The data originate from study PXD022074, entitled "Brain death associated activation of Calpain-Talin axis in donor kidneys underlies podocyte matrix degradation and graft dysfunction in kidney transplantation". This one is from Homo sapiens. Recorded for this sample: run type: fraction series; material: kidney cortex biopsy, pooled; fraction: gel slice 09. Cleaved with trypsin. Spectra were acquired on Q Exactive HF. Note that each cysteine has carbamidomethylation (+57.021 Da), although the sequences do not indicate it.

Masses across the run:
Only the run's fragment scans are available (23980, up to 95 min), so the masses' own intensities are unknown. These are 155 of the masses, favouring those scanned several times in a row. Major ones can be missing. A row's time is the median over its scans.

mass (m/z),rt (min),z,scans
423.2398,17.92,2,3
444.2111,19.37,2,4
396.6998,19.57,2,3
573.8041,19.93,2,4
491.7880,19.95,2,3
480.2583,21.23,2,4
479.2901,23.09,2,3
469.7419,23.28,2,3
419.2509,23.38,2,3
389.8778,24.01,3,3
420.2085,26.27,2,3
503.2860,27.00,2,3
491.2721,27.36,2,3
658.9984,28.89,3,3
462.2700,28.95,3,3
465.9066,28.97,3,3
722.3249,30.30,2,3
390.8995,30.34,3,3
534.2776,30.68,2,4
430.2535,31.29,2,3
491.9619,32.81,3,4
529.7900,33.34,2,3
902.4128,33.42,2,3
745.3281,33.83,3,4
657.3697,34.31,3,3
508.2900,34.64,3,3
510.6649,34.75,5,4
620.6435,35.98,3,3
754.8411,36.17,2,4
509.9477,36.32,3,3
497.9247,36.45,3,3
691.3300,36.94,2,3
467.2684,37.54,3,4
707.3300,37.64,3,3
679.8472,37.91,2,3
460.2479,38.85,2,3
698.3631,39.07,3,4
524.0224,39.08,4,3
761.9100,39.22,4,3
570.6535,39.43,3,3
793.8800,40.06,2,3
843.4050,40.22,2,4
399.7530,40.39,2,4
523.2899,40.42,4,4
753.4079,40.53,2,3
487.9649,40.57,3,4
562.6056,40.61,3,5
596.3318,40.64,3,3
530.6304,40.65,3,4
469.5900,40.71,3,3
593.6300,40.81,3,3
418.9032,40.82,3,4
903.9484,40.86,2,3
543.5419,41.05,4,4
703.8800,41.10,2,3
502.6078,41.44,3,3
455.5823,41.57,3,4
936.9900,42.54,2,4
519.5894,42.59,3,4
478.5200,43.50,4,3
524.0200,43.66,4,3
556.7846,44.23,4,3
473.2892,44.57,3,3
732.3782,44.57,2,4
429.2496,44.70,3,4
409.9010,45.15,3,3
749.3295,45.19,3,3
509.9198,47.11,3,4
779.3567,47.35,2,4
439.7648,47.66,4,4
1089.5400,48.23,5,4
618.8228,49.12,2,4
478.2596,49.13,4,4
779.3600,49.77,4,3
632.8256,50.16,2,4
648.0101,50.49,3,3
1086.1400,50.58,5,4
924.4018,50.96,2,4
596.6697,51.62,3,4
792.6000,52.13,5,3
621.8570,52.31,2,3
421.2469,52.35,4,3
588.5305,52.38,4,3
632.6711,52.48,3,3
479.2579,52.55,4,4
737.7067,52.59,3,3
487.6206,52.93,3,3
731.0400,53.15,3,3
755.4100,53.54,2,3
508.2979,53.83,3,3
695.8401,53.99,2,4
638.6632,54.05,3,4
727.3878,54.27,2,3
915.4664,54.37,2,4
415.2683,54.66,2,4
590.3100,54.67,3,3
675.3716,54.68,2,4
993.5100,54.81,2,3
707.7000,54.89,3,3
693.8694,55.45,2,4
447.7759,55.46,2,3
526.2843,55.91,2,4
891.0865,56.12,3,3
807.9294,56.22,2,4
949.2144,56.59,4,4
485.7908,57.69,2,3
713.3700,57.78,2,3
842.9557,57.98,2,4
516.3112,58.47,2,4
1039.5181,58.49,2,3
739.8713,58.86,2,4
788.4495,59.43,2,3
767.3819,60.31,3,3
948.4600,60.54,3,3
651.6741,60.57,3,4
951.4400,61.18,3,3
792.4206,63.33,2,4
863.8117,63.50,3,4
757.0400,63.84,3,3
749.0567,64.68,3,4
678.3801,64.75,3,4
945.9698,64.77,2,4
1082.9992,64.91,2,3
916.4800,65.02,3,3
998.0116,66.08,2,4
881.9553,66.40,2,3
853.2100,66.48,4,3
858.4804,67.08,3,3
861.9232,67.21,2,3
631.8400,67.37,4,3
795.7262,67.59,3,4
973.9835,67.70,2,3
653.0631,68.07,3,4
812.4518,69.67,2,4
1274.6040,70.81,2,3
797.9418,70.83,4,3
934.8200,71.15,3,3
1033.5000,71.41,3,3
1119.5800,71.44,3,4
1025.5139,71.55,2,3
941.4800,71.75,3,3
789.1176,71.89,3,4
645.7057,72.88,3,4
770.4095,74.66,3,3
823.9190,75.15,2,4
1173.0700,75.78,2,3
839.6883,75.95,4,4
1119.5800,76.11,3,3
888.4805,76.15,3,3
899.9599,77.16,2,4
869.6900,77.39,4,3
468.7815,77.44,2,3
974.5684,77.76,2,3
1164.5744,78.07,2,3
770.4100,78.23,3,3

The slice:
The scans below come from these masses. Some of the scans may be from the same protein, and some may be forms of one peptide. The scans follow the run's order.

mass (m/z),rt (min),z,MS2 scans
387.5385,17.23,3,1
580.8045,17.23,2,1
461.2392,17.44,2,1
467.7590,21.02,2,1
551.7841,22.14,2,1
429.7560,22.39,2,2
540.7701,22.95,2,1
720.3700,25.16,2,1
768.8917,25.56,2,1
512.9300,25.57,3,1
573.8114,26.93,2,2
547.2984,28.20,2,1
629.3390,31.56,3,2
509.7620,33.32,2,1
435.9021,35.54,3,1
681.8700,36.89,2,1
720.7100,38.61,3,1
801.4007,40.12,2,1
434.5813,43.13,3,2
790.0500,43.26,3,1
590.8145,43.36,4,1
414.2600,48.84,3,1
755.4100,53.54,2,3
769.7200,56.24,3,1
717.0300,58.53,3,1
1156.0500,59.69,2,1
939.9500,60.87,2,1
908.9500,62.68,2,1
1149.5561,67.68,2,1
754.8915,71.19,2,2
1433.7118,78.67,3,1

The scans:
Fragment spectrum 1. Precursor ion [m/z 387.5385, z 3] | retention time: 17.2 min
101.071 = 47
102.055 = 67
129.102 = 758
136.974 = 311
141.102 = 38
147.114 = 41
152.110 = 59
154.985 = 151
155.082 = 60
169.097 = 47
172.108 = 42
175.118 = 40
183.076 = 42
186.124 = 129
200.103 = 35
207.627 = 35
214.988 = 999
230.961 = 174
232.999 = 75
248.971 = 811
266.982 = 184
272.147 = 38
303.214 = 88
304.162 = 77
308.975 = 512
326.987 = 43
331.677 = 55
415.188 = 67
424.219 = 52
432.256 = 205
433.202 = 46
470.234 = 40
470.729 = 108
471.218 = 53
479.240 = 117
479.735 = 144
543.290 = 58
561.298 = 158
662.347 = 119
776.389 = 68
Marked peaks: 147.114 y1 +K | 303.214 y2 +R | 152.110 y2^2+ | 432.256 y3 +E | 561.298 y4 +E | 662.347 y5 +T | 331.677 y5^2+ | 776.389 y6 +N | 424.219 y7^2+ +A | 186.124 b2 +GK | 129.102 y1-H2O | 207.627 y3-H2O^2+ | 543.290 y4-H2O | 272.147 y4-H2O^2+ | 479.240 y8-H2O^2+ | 479.735 y8-NH3^2+ | 169.097 b2-NH3 | 101.071 immonium Q | 102.055 immonium E
Call: GKQANTEERK (secure)
Source protein: Gelsolin (GSN, P06396)

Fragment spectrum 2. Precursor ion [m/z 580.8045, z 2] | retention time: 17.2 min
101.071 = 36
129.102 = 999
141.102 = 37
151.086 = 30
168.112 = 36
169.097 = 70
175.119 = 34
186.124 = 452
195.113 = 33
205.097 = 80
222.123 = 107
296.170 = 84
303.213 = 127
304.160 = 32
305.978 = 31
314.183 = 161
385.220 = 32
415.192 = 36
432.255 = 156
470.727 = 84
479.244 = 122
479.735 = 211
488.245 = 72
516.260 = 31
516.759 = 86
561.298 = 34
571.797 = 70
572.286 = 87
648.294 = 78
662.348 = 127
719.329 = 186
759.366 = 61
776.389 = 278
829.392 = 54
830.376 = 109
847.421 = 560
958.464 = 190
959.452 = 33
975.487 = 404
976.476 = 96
The same neutral mass as scan 1, at another charge and at about the same time. Shared peaks include that scan's b2, y2, y3, y4, y5 and y6.
Marked peaks: 303.213 y2 +RK | 432.255 y3 +E | 561.298 y4 +E | 662.348 y5 +T | 776.389 y6 +N | 847.421 y7 +A | 975.487 y8 +Q | 488.245 y8^2+ | 186.124 b2 +GK | 314.183 b3 +Q | 385.220 b4 +A | 129.102 y1-H2O | 759.366 y6-NH3 | 958.464 y8-NH3 | 479.244 y8-H2O^2+ | 479.735 y8-NH3^2+ | 168.112 b2-H2O | 169.097 b2-NH3 | 296.170 b3-H2O | 571.797 prec-H2O^2+ | 572.286 prec-NH3^2+ | 415.192 EER internal | 101.071 immonium Q
Call: GKQANTEERK (secure)
Source protein: Gelsolin (GSN, P06396)

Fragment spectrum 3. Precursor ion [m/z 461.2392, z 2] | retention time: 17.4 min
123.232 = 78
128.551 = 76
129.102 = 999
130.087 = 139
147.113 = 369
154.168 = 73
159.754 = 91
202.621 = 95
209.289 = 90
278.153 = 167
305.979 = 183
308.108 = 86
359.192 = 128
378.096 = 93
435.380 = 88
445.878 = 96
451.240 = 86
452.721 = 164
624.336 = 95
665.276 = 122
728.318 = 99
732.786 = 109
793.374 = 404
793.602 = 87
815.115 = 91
Marked peaks: 147.113 y1 +K | 278.153 y2 +M | 665.276 y5 +EEE | 793.374 y6 +K | 129.102 y1-H2O | 130.087 y1-NH3 | 452.721 prec-NH3^2+
Call: KKEEEMK (secure)
Source protein: Protein Hook homolog 3 (HOOK3, Q86VS8) (or a close relative)

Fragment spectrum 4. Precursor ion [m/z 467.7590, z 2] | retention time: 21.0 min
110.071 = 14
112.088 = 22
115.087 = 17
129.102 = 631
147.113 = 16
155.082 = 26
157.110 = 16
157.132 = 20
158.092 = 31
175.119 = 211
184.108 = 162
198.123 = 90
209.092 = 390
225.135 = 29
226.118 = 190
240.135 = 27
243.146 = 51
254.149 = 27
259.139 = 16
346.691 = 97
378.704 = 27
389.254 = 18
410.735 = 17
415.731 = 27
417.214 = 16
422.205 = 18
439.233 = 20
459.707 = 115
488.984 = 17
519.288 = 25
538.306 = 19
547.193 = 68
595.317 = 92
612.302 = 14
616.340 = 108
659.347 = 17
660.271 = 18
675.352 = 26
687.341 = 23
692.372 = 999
Marked peaks: 175.119 y1 +R | 439.233 y3 +YT | 538.306 y4 +V | 595.317 y5 +G | 692.372 y6 +P | 346.691 y6^2+ | 410.735 y7^2+ +K | 243.146 b2 +NK | 659.347 b6 | 157.110 y1-H2O | 158.092 y1-NH3 | 259.139 y2-NH3 | 422.205 y3-NH3 | 675.352 y6-NH3 | 225.135 b2-H2O | 226.118 b2-NH3 | 240.135 b5-NH3^2+ | 155.082 PG internal | 254.149 PGV internal | 417.214 PGVY internal | 112.088 immonium R-NH3
Call: NKPGVYTR (secure)
Source protein: Suppressor of tumorigenicity 14 protein (ST14, Q9Y5Y6) (or a close relative)

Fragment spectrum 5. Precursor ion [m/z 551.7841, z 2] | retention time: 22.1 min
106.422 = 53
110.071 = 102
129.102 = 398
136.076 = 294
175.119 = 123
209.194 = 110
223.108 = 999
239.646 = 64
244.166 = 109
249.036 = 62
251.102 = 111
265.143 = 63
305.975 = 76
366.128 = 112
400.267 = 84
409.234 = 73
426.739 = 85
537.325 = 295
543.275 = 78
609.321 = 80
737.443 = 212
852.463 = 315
Marked peaks: 244.166 y2 +PK | 400.267 y3 +R | 537.325 y4 +H | 737.443 y6 +SL | 852.463 y7 +D | 426.739 y7^2+ | 251.102 b2 +SY | 366.128 b3 +D | 129.102 y1-H2O | 223.108 a2 | 543.275 prec-NH3^2+ | 110.071 immonium H | 136.076 immonium Y
Call: SYDSLHRPK (secure)
Source protein: Protein enabled homolog (ENAH, Q8N8S7)

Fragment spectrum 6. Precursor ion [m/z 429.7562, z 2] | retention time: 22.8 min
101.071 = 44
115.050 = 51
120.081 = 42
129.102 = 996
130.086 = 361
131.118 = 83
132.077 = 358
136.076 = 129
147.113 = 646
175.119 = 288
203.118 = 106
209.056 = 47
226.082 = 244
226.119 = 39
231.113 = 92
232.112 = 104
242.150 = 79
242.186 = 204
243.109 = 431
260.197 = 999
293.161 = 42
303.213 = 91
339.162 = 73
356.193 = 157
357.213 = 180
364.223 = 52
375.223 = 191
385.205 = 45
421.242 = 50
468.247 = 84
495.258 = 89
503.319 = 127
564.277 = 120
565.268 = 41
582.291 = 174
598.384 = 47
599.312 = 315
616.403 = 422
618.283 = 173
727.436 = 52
Marked peaks: 147.113 y1 +K | 260.197 y2 +L | 375.223 y3 +D | 503.319 y4 +K | 616.403 y5 +L | 243.109 b2 +NQ | 356.193 b3 +L | 599.312 b5 +KD | 129.102 y1-H2O | 130.086 y1-NH3 | 242.186 y2-H2O | 357.213 y3-H2O | 727.436 y6-NH3 | 364.223 y6-NH3^2+ | 226.082 b2-NH3 | 339.162 b3-NH3 | 582.291 b5-NH3 | 421.242 prec-NH3^2+ | 242.150 QL internal | 101.071 immonium Q
Call: NQLKDLK (secure)
Source protein: Protein VAC14 homolog (VAC14, Q08AM6)

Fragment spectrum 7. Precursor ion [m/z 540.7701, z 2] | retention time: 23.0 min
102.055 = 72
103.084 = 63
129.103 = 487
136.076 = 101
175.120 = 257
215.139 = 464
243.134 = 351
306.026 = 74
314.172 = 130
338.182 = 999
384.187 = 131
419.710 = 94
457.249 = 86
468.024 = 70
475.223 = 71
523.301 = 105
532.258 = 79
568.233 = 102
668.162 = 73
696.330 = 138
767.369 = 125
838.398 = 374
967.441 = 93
Marked peaks: 175.120 y1 +R | 338.182 y2 +Y | 568.233 y4 +DD | 696.330 y5 +K | 767.369 y6 +A | 384.187 y6^2+ | 838.398 y7 +A | 419.710 y7^2+ | 967.441 y8 +E | 243.134 b2 +LE | 314.172 b3 +A | 475.223 y8-H2O^2+ | 215.139 a2 | 532.258 prec-NH3^2+ | 102.055 immonium E | 136.076 immonium Y
Call: LEAAKDDYR (secure)
Source protein: Protein Hook homolog 3 (HOOK3, Q86VS8) (or a close relative)

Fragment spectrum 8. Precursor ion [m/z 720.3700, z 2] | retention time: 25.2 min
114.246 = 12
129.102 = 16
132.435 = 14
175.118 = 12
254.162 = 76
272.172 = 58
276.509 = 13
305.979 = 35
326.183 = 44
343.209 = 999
Marked peaks: 175.118 y1 +R | 272.172 y2 +P | 343.209 y3 +A | 254.162 y2-H2O | 326.183 y3-NH3
Call: FYKEMLAVDAPR (probable)
Source protein: Insulin-degrading enzyme (IDE, P14735)

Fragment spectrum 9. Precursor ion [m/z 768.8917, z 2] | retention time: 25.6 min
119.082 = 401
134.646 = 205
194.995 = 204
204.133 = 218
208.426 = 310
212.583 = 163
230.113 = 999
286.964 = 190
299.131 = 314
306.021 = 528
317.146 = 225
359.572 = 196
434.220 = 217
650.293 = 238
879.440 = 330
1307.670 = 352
Marked peaks: 204.133 y2 +GK | 434.220 y4 +TE | 650.293 y6 +TD | 879.440 y8 +TK | 1307.670 y12 | 230.113 b2 +TQ | 317.146 b3 +S | 299.131 b3-H2O
Call: TQSVEITKTDTEGK (probable)
Source protein: CD2-associated protein (CD2AP, Q9Y5K6)

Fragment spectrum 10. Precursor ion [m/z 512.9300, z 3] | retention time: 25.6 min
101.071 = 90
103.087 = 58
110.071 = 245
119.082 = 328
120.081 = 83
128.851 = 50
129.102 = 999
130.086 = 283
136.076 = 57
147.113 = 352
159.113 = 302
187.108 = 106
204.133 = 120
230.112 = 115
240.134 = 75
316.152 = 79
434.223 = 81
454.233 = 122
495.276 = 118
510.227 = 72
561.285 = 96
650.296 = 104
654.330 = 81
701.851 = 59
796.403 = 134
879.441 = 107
Same neutral mass as scan 9, in a different charge state and at about the same time. Shared peaks include scan 9's b2, y2, y4, y6 and y8.
Marked peaks: 147.113 y1 +K | 204.133 y2 +G | 434.223 y4 +TE | 650.296 y6 +TD | 879.441 y8 +TK | 561.285 y10^2+ +EI | 654.330 y12^2+ +SV | 230.112 b2 +TQ | 129.102 y1-H2O | 130.086 y1-NH3 | 187.108 y2-NH3 | 316.152 y3-NH3 | 101.071 immonium Q
Call: TQSVEITKTDTEGK (secure)
Source protein: CD2-associated protein (CD2AP, Q9Y5K6)

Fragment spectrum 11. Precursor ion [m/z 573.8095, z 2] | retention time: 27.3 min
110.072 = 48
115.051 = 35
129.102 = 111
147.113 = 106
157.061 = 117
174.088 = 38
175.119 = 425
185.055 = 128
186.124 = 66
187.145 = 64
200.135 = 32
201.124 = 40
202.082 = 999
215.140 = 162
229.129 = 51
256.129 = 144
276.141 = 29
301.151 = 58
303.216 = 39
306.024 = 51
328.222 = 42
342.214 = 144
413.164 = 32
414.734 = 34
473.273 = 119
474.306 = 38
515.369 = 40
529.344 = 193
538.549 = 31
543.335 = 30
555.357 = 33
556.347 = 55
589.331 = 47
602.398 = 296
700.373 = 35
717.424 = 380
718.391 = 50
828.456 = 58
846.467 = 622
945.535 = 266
Marked peaks: 147.113 y1 +K | 303.216 y2 +R | 515.369 y4 +IV | 602.398 y5 +S | 717.424 y6 +D | 846.467 y7 +E | 945.535 y8 +V | 473.273 y8^2+ | 202.082 b2 +SN | 301.151 b3 +V | 129.102 y1-H2O | 828.456 y7-H2O | 414.734 y7-H2O^2+ | 185.055 b2-NH3 | 413.164 b4-NH3 | 174.088 a2 | 201.124 SI internal
Call: SNVEDSIVRK (secure)
Source protein: Cullin-5 (CUL5, Q93034)

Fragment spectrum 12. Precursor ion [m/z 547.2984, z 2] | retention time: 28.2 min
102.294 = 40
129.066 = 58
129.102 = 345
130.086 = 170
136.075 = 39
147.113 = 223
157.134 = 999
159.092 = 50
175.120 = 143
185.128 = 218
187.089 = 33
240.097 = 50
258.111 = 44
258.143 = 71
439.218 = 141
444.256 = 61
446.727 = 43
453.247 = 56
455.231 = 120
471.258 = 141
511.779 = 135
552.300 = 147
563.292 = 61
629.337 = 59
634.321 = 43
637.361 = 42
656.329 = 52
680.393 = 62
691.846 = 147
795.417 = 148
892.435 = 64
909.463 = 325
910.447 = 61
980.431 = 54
Marked peaks: 147.113 y1 +K | 439.218 y3 +YE | 552.300 y4 +L | 680.393 y5 +K | 795.417 y6 +D | 909.463 y7 +N | 455.231 y7^2+ | 511.779 y8^2+ +L | 185.128 b2 +AL | 129.102 y1-H2O | 130.086 y1-NH3 | 258.143 y2-H2O | 892.435 y7-NH3 | 446.727 y7-NH3^2+ | 637.361 b6-H2O | 157.134 a2 | 136.075 immonium Y
Call: ALNDKLYEK (secure)
Source protein: Protein VAC14 homolog (VAC14, Q08AM6)

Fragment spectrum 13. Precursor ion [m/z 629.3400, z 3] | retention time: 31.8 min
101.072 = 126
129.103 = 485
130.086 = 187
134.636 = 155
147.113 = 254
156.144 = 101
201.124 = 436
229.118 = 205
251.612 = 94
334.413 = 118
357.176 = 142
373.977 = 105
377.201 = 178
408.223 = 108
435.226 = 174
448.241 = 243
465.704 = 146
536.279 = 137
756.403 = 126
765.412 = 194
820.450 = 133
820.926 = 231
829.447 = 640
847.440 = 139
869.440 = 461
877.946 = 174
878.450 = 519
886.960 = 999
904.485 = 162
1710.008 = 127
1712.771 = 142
Marked peaks: 147.113 y1 +K | 377.201 y3 +TE | 448.241 y4 +A | 904.485 y8 | 765.412 y13^2+ | 829.447 y14^2+ +Q | 886.960 y15^2+ +D | 229.118 b2 +ID | 357.176 b3 +Q | 869.440 b7 | 435.226 b7^2+ | 129.103 y1-H2O | 130.086 y1-NH3 | 408.223 y7-H2O^2+ | 756.403 y13-H2O^2+ | 820.450 y14-H2O^2+ | 820.926 y14-NH3^2+ | 877.946 y15-H2O^2+ | 878.450 y15-NH3^2+ | 201.124 a2 | 101.072 immonium Q
Call: IDQLNRELAEQKATEK (secure)
Source protein: MICOS complex subunit MIC60 (IMMT, Q16891)

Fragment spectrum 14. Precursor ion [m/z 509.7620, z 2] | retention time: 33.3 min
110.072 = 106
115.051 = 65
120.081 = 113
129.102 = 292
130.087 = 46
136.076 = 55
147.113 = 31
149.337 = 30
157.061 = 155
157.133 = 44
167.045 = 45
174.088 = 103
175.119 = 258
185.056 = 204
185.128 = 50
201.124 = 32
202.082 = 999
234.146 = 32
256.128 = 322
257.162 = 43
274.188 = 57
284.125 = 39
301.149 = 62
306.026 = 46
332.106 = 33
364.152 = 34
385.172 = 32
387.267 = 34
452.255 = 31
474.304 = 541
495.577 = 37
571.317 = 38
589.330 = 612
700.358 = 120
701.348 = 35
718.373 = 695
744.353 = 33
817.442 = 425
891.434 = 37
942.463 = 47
Relative to scan 11, the neutral mass is about 128.09 Da lighter. The peaks in common include scan 11's b2 and b3. Shifted by that mass: scan 11's y2 to 175.119 (y1 here), y4 to 387.267 (y3 here), y5 to 474.304 (y4 here), y6 to 589.330 (y5 here), y7 to 718.373 (y6 here).
Marked peaks: 175.119 y1 +R | 274.188 y2 +V | 387.267 y3 +I | 474.304 y4 +S | 589.330 y5 +D | 718.373 y6 +E | 817.442 y7 +V | 202.082 b2 +SN | 301.149 b3 +V | 257.162 y2-NH3 | 571.317 y5-H2O | 700.358 y6-H2O | 701.348 y6-NH3 | 185.056 b2-NH3 | 284.125 b3-NH3 | 174.088 a2 | 201.124 SI internal | 332.106 EDS internal
Call: SNVEDSIVR (secure)
Source protein: Cullin-5 (CUL5, Q93034)

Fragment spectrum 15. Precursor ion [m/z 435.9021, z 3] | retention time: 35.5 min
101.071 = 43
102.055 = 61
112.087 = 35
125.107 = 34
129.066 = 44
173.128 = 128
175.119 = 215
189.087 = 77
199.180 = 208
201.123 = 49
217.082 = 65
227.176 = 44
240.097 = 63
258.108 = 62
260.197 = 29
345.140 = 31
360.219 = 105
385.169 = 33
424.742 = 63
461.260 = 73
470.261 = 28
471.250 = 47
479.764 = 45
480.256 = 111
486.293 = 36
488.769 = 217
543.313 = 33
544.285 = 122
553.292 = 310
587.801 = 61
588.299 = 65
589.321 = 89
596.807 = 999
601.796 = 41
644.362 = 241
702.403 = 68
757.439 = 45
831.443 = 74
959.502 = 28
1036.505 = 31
Marked peaks: 175.119 y1 +R | 360.219 y5^2+ | 424.742 y6^2+ +E | 488.769 y7^2+ +Q | 553.292 y8^2+ +E | 596.807 y9^2+ +S | 201.123 b2 +LS | 461.260 y3-NH3 | 589.321 y4-NH3 | 702.403 y5-NH3 | 831.443 y6-NH3 | 959.502 y7-NH3 | 479.764 y7-H2O^2+ | 480.256 y7-NH3^2+ | 544.285 y8-H2O^2+ | 587.801 y9-H2O^2+ | 588.299 y9-NH3^2+ | 173.128 a2 | 189.087 SE-CO internal | 217.082 SE internal | 240.097 EQ-H2O internal | 258.108 EQ internal | 345.140 SEQ internal | 101.071 immonium Q | 102.055 immonium E | 112.087 immonium R-NH3
Call: LSEQELQFRR (secure)
Source protein: MICOS complex subunit MIC60 (IMMT, Q16891)

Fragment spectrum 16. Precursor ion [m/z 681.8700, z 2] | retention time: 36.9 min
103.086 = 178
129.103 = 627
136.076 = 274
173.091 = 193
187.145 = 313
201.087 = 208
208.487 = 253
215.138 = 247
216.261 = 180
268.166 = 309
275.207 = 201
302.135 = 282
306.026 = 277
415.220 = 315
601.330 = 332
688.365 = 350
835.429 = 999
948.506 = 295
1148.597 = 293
Marked peaks: 275.207 y2 +KK | 601.330 y5 +PND | 688.365 y6 +S | 835.429 y7 +F | 948.506 y8 +I | 1148.597 y10 +AE | 215.138 b2 +IT | 415.220 b4 +AE | 129.103 y1-H2O | 268.166 b3-H2O | 187.145 a2 | 173.091 TA internal | 201.087 AE internal | 302.135 TAE internal
Call: ITAEIFSPNDKK (secure)
Source protein: Oxysterol-binding protein-related protein 9 (OSBPL9, Q96SU4)

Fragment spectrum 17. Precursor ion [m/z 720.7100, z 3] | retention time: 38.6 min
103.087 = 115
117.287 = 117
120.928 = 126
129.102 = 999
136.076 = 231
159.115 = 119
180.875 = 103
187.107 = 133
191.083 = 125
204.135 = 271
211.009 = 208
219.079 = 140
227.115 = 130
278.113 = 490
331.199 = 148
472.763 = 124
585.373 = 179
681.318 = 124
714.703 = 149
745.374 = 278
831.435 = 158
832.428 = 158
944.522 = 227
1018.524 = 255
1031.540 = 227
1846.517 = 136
Marked peaks: 745.374 y6 | 944.522 y8 +AK | 472.763 y8^2+ | 1031.540 y9 +S | 331.199 b3 +KTT | 714.703 prec-H2O^3+
Call: KTTEELNEALSAKEEIAQR (uncertain)
Source protein: Protein Hook homolog 3 (HOOK3, Q86VS8), if the peptide is right

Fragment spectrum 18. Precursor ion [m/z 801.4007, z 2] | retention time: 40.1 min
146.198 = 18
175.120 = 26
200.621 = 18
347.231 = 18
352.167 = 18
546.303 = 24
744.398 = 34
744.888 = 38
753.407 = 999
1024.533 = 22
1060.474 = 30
Marked peaks: 175.120 y1 +R | 753.407 y6 | 1024.533 y8 +DR
Call: AFSNASDRAKHQNR (uncertain)
Source protein: Zinc finger protein GLI1 (GLI1, P08151) (or a close relative), if the peptide is right

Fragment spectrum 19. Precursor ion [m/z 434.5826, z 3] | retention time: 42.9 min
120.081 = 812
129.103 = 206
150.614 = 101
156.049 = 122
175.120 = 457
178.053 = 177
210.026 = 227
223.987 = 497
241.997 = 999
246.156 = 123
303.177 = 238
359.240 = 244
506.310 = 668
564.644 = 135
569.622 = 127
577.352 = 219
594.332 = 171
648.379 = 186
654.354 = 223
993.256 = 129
Marked peaks: 175.120 y1 +R | 246.156 y2 +A | 359.240 y3 +L | 506.310 y4 +F | 577.352 y5 +A | 648.379 y6 +A | 654.354 b6 | 120.081 immonium F
Call: TGRLPEAAFLAR (secure)
Source protein: Coatomer subunit beta' (COPB2, P35606)

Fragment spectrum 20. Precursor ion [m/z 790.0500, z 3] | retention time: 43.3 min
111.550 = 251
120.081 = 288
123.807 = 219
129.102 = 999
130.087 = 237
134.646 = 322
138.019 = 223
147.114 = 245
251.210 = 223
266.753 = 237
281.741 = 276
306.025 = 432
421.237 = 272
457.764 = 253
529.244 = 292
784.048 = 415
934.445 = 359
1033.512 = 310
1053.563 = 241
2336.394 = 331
Marked peaks: -
Call: unidentified

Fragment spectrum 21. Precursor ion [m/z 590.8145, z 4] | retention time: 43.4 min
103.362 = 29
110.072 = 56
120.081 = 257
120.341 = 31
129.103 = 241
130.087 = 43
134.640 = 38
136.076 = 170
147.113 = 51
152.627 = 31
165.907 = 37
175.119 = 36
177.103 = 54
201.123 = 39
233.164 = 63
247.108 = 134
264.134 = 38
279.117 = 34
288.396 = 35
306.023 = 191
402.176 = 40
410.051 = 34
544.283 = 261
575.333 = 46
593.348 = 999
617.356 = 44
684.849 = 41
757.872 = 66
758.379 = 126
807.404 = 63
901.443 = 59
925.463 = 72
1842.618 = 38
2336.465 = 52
Marked peaks: -
Call: not identified

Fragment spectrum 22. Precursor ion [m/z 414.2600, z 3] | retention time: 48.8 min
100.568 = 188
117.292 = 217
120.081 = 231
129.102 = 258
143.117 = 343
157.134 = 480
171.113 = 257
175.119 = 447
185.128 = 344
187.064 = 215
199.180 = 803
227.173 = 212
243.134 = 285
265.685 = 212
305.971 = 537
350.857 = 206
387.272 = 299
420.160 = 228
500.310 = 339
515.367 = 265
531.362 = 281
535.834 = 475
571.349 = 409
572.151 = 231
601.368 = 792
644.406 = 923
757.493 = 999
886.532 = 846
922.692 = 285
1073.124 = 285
Marked peaks: 175.119 y1 +R | 387.272 y3 +LV | 515.367 y4 +K | 644.406 y5 +E | 757.493 y6 +I | 886.532 y7 +E | 500.310 y8^2+ +L | 535.834 y9^2+ +A | 571.349 y10^2+ +A | 171.113 b2 +VA | 143.117 a2 | 157.134 AL-CO internal | 185.128 AL internal | 243.134 LE internal
Call: VAALEIEKLVR (secure)
Source protein: Protein VAC14 homolog (VAC14, Q08AM6)

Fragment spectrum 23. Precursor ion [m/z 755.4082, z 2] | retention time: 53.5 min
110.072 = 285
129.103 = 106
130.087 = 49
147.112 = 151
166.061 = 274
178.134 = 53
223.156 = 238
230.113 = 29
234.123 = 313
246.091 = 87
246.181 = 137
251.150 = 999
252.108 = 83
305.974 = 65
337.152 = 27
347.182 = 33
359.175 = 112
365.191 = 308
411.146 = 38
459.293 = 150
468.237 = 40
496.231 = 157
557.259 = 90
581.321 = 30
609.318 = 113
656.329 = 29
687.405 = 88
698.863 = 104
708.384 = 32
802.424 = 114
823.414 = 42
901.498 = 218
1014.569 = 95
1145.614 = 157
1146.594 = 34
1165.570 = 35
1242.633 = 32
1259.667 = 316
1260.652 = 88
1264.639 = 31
Marked peaks: 147.112 y1 +K | 246.181 y2 +V | 459.293 y4 +NV | 687.405 y6 +LD | 802.424 y7 +D | 901.498 y8 +V | 1014.569 y9 +I | 1145.614 y10 +M | 1259.667 y11 +N | 698.863 y12^2+ +H | 251.150 b2 +LH | 365.191 b3 +N | 496.231 b4 +M | 609.318 b5 +I | 708.384 b6 +V | 823.414 b7 +D | 1165.570 b10 +LDN | 1264.639 b11 +V | 129.103 y1-H2O | 130.087 y1-NH3 | 1242.633 y11-NH3 | 347.182 b3-H2O | 223.156 a2 | 468.237 a4 | 581.321 a5 | 246.091 NM internal | 252.108 HN internal | 359.175 NMI internal | 110.072 immonium H
Call: LHNMIVDLDNVVK (secure)
Source protein: MICOS complex subunit MIC60 (IMMT, Q16891)

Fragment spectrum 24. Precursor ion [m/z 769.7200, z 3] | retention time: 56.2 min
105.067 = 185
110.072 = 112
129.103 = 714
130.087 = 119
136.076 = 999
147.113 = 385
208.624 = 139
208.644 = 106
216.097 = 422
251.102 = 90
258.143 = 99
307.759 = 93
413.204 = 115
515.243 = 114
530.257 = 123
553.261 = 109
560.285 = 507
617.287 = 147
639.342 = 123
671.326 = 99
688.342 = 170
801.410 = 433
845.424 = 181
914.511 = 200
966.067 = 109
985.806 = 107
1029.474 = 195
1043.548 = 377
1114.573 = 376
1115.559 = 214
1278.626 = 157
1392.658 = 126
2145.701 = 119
Marked peaks: 147.113 y1 +K | 560.285 y4 +HFE | 688.342 y5 +Q | 801.410 y6 +L | 914.511 y7 +L | 1043.548 y8 +E | 1114.573 y9 +A | 639.342 y10^2+ +Y | 1392.658 y11 +D | 845.424 y14^2+ +PSI | 216.097 b2 +SQ | 530.257 b5 +KAD | 617.287 b6 +S | 1029.474 b10 | 515.243 b10^2+ | 129.103 y1-H2O | 130.087 y1-NH3 | 258.143 y2-H2O | 671.326 y5-NH3 | 413.204 PSID internal | 110.072 immonium H | 136.076 immonium Y
Call: SQKADSPSIDYAELLQHFEK as its M+1 isotope (secure)
Source protein: Protein VAC14 homolog (VAC14, Q08AM6)

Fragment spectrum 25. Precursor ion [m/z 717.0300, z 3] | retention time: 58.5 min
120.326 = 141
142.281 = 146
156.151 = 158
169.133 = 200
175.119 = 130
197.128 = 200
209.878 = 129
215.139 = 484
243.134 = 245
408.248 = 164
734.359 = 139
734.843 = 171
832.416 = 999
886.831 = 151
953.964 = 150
Marked peaks: 175.119 y1 +R | 832.416 y7 | 734.843 y12^2+ | 953.964 y16^2+ | 243.134 b2 +EL | 215.139 a2 | 169.133 PV-CO internal | 197.128 PV internal
Call: ELIEPVLTCFN[Deamidated]DADSRLR (outside chance); ELIEPVLTCFNDADSRLR as its M+1 isotope (outside chance)
Source protein: Protein VAC14 homolog (VAC14, Q08AM6), if the peptide is right

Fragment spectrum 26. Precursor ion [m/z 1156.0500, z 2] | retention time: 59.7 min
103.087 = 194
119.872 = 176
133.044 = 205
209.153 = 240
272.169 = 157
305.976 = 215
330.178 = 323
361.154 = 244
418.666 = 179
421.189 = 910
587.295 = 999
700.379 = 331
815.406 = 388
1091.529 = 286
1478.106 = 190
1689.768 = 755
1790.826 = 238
Marked peaks: -
Call: unidentified

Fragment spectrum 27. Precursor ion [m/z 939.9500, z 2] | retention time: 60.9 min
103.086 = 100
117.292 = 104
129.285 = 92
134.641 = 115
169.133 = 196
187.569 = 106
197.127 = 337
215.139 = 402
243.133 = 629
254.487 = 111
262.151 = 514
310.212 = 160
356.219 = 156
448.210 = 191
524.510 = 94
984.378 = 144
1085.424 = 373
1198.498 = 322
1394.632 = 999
Marked peaks: 262.151 y2 +SR | 448.210 y4 +AD | 984.378 y8 | 1085.424 y9 +T | 1198.498 y10 +L | 1394.632 y12 +PV | 243.133 b2 +EL | 356.219 b3 +I | 215.139 a2 | 169.133 PV-CO internal | 197.127 PV internal | 310.212 PVL internal
Call: ELIEPVLTCFNDADSR (secure)
Source protein: Protein VAC14 homolog (VAC14, Q08AM6)

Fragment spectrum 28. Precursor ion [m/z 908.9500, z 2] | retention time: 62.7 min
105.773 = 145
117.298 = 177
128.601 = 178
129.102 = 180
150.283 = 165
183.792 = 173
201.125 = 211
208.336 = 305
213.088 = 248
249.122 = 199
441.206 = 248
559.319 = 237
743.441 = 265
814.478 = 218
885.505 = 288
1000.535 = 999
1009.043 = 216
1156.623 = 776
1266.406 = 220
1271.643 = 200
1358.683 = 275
Marked peaks: 559.319 y5 | 743.441 y7 +AL | 814.478 y8 +A | 885.505 y9 +A | 1000.535 y10 +D | 1156.623 y12 +GV | 1271.643 y13 +D | 1358.683 y14 +S | 213.088 b2-H2O | 441.206 b4-H2O
Call: ETLDSDGVDAAALAELAR (probable)
Source protein: Exocyst complex component 3-like protein 4 (EXOC3L4, Q17RC7)

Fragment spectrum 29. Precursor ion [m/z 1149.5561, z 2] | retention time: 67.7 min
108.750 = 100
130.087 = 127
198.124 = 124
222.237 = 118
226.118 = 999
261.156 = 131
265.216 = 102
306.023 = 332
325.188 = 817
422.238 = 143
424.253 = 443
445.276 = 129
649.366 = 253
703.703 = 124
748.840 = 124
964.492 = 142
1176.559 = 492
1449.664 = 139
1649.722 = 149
Marked peaks: 261.156 y3 +GGK | 445.276 y5 +AL | 964.492 y9 | 1176.559 y11 +PD | 1449.664 y14 +GSE | 226.118 b2 +[Delta:H(2)C(2)]-AQ | 422.238 b4 +PV | 649.366 b6 +QV | 130.087 y1-NH3 | 198.124 a2 | 325.188 QPV internal | 424.253 PVQV internal
Call: [Delta:H(2)C(2)]-AQPVQVAEGSEPDGFWEALGGK (uncertain)
Source protein: Gelsolin (GSN, P06396), if the peptide is right

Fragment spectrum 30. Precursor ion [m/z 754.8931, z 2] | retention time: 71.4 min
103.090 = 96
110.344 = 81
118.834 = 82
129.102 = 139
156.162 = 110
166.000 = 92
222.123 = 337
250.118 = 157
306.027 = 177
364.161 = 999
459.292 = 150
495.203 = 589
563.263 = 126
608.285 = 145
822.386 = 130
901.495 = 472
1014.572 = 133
Marked peaks: 459.292 y4 | 901.495 y8 | 1014.572 y9 +I | 364.161 b3 +LH[Oxidation]N[Ammonia-loss] | 495.203 b4 +M | 608.285 b5 +I | 822.386 b7 +VD | 129.102 y1-H2O
Call: LH[Oxidation]N[Ammonia-loss]MIVDLDNVVK (uncertain)
Source protein: MICOS complex subunit MIC60 (IMMT, Q16891), if the peptide is right

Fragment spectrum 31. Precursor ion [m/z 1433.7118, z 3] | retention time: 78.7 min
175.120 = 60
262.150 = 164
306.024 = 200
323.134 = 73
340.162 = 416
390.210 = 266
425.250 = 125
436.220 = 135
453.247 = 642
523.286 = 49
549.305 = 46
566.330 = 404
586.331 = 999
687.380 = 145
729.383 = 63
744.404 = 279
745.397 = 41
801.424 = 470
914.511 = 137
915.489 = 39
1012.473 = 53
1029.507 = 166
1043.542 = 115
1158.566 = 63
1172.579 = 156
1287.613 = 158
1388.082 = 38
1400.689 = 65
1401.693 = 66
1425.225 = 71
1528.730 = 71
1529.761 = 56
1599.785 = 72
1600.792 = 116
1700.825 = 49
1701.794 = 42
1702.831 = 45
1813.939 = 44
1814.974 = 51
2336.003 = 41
Marked peaks: 175.120 y1 +R | 262.150 y2 +S | 390.210 y3 +Q | 586.331 y5 +PV | 687.380 y6 +T | 744.404 y7 +G | 801.424 y8 +G | 914.511 y9 +L | 1043.542 y10 +E | 1172.579 y11 +E | 1287.613 y12 +D | 1400.689 y13 +L | 1528.730 y14 +Q | 1599.785 y15 +A | 1700.825 y16 +T | 1813.939 y17 +L | 340.162 b3 +[Delta:H(2)C(2)]-QGQ | 453.247 b4 +I | 566.330 b5 +I | 729.383 b6 +Y | 1029.507 b8 +NW | 323.134 b3-NH3 | 436.220 b4-NH3 | 549.305 b5-NH3 | 1012.473 b8-NH3 | 425.250 a4 | 1401.693 y13 iso1 | 1600.792 y15 iso1
Call: [Delta:H(2)C(2)]-QGQIIYNWQGAQSTQDEVAASAILTAQLDEELGGTPVQSR (probable)
Source protein: Gelsolin (GSN, P06396)

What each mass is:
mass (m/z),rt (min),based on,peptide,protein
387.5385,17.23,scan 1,GKQANTEERK,GSN
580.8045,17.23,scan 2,GKQANTEERK,GSN
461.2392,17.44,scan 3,KKEEEMK,HOOK3 (or a close relative)
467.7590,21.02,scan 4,NKPGVYTR,ST14 (or a close relative)
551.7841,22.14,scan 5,SYDSLHRPK,ENAH
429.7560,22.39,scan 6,NQLKDLK,VAC14
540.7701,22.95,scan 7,LEAAKDDYR,HOOK3 (or a close relative)
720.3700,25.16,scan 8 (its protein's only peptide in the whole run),FYKEMLAVDAPR,IDE (rests on one peptide)
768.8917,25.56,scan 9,TQSVEITKTDTEGK,CD2AP
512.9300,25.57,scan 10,TQSVEITKTDTEGK,CD2AP
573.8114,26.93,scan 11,SNVEDSIVRK,CUL5
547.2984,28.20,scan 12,ALNDKLYEK,VAC14
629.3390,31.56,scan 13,IDQLNRELAEQKATEK,IMMT
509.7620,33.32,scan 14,SNVEDSIVR,CUL5
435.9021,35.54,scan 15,LSEQELQFRR,IMMT
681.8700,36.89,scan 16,ITAEIFSPNDKK,OSBPL9
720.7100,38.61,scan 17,KTTEELNEALSAKEEIAQR (uncertain),"HOOK3, if the peptide is right"
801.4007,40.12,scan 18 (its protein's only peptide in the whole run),AFSNASDRAKHQNR (uncertain),"GLI1 (or a close relative), if the peptide is right (rests on one peptide)"
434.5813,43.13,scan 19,TGRLPEAAFLAR,COPB2
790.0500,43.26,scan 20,unknown,-
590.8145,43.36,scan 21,unknown,-
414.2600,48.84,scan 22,VAALEIEKLVR,VAC14
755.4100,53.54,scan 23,LHNMIVDLDNVVK,IMMT
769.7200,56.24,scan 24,SQKADSPSIDYAELLQHFEK as its M+1 isotope,VAC14
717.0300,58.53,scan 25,ELIEPVLTCFN[Deamidated]DADSRLR (only a guess),"VAC14, if the peptide is right"
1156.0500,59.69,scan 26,unknown,-
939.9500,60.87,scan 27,ELIEPVLTCFNDADSR,VAC14
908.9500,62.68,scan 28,ETLDSDGVDAAALAELAR,EXOC3L4
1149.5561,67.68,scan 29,[Delta:H(2)C(2)]-AQPVQVAEGSEPDGFWEALGGK (only a guess),"GSN, if the peptide is right"
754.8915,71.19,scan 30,LH[Oxidation]N[Ammonia-loss]MIVDLDNVVK (only a guess),"IMMT, if the peptide is right"
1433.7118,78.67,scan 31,[Delta:H(2)C(2)]-QGQIIYNWQGAQSTQDEVAASAILTAQLDEELGGTPVQSR,GSN

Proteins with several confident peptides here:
- Scans 1, 2 and 31: 2 peptides of Gelsolin (GSN, P06396). These scans cover residues 347-356 and 486-525 of its 782 residues. Scan 29 may belong here too.
- Scans 3 and 7: 2 peptides of Protein Hook homolog 3 (HOOK3, Q86VS8). These scans cover residues 261-269 and 592-598 of its 718 residues. Each could also come from a close relative. Scan 17 may belong here too.
- Scans 6, 12, 22, 24 and 27: 5 peptides of Protein VAC14 homolog (VAC14, Q08AM6). These scans cover residues 17-25, 28-38, 93-108, 604-610 and 738-757 of its 782 residues. Scan 25 may belong here too.
- Scans 11 and 14: 2 peptides of Cullin-5 (CUL5, Q93034). These scans cover residues 128-137 of its 780 residues.
- Scans 13, 15 and 23: 3 peptides of MICOS complex subunit MIC60 (IMMT, Q16891). These scans cover residues 331-343, 412-427 and 517-526 of its 758 residues. Scan 30 may belong here too.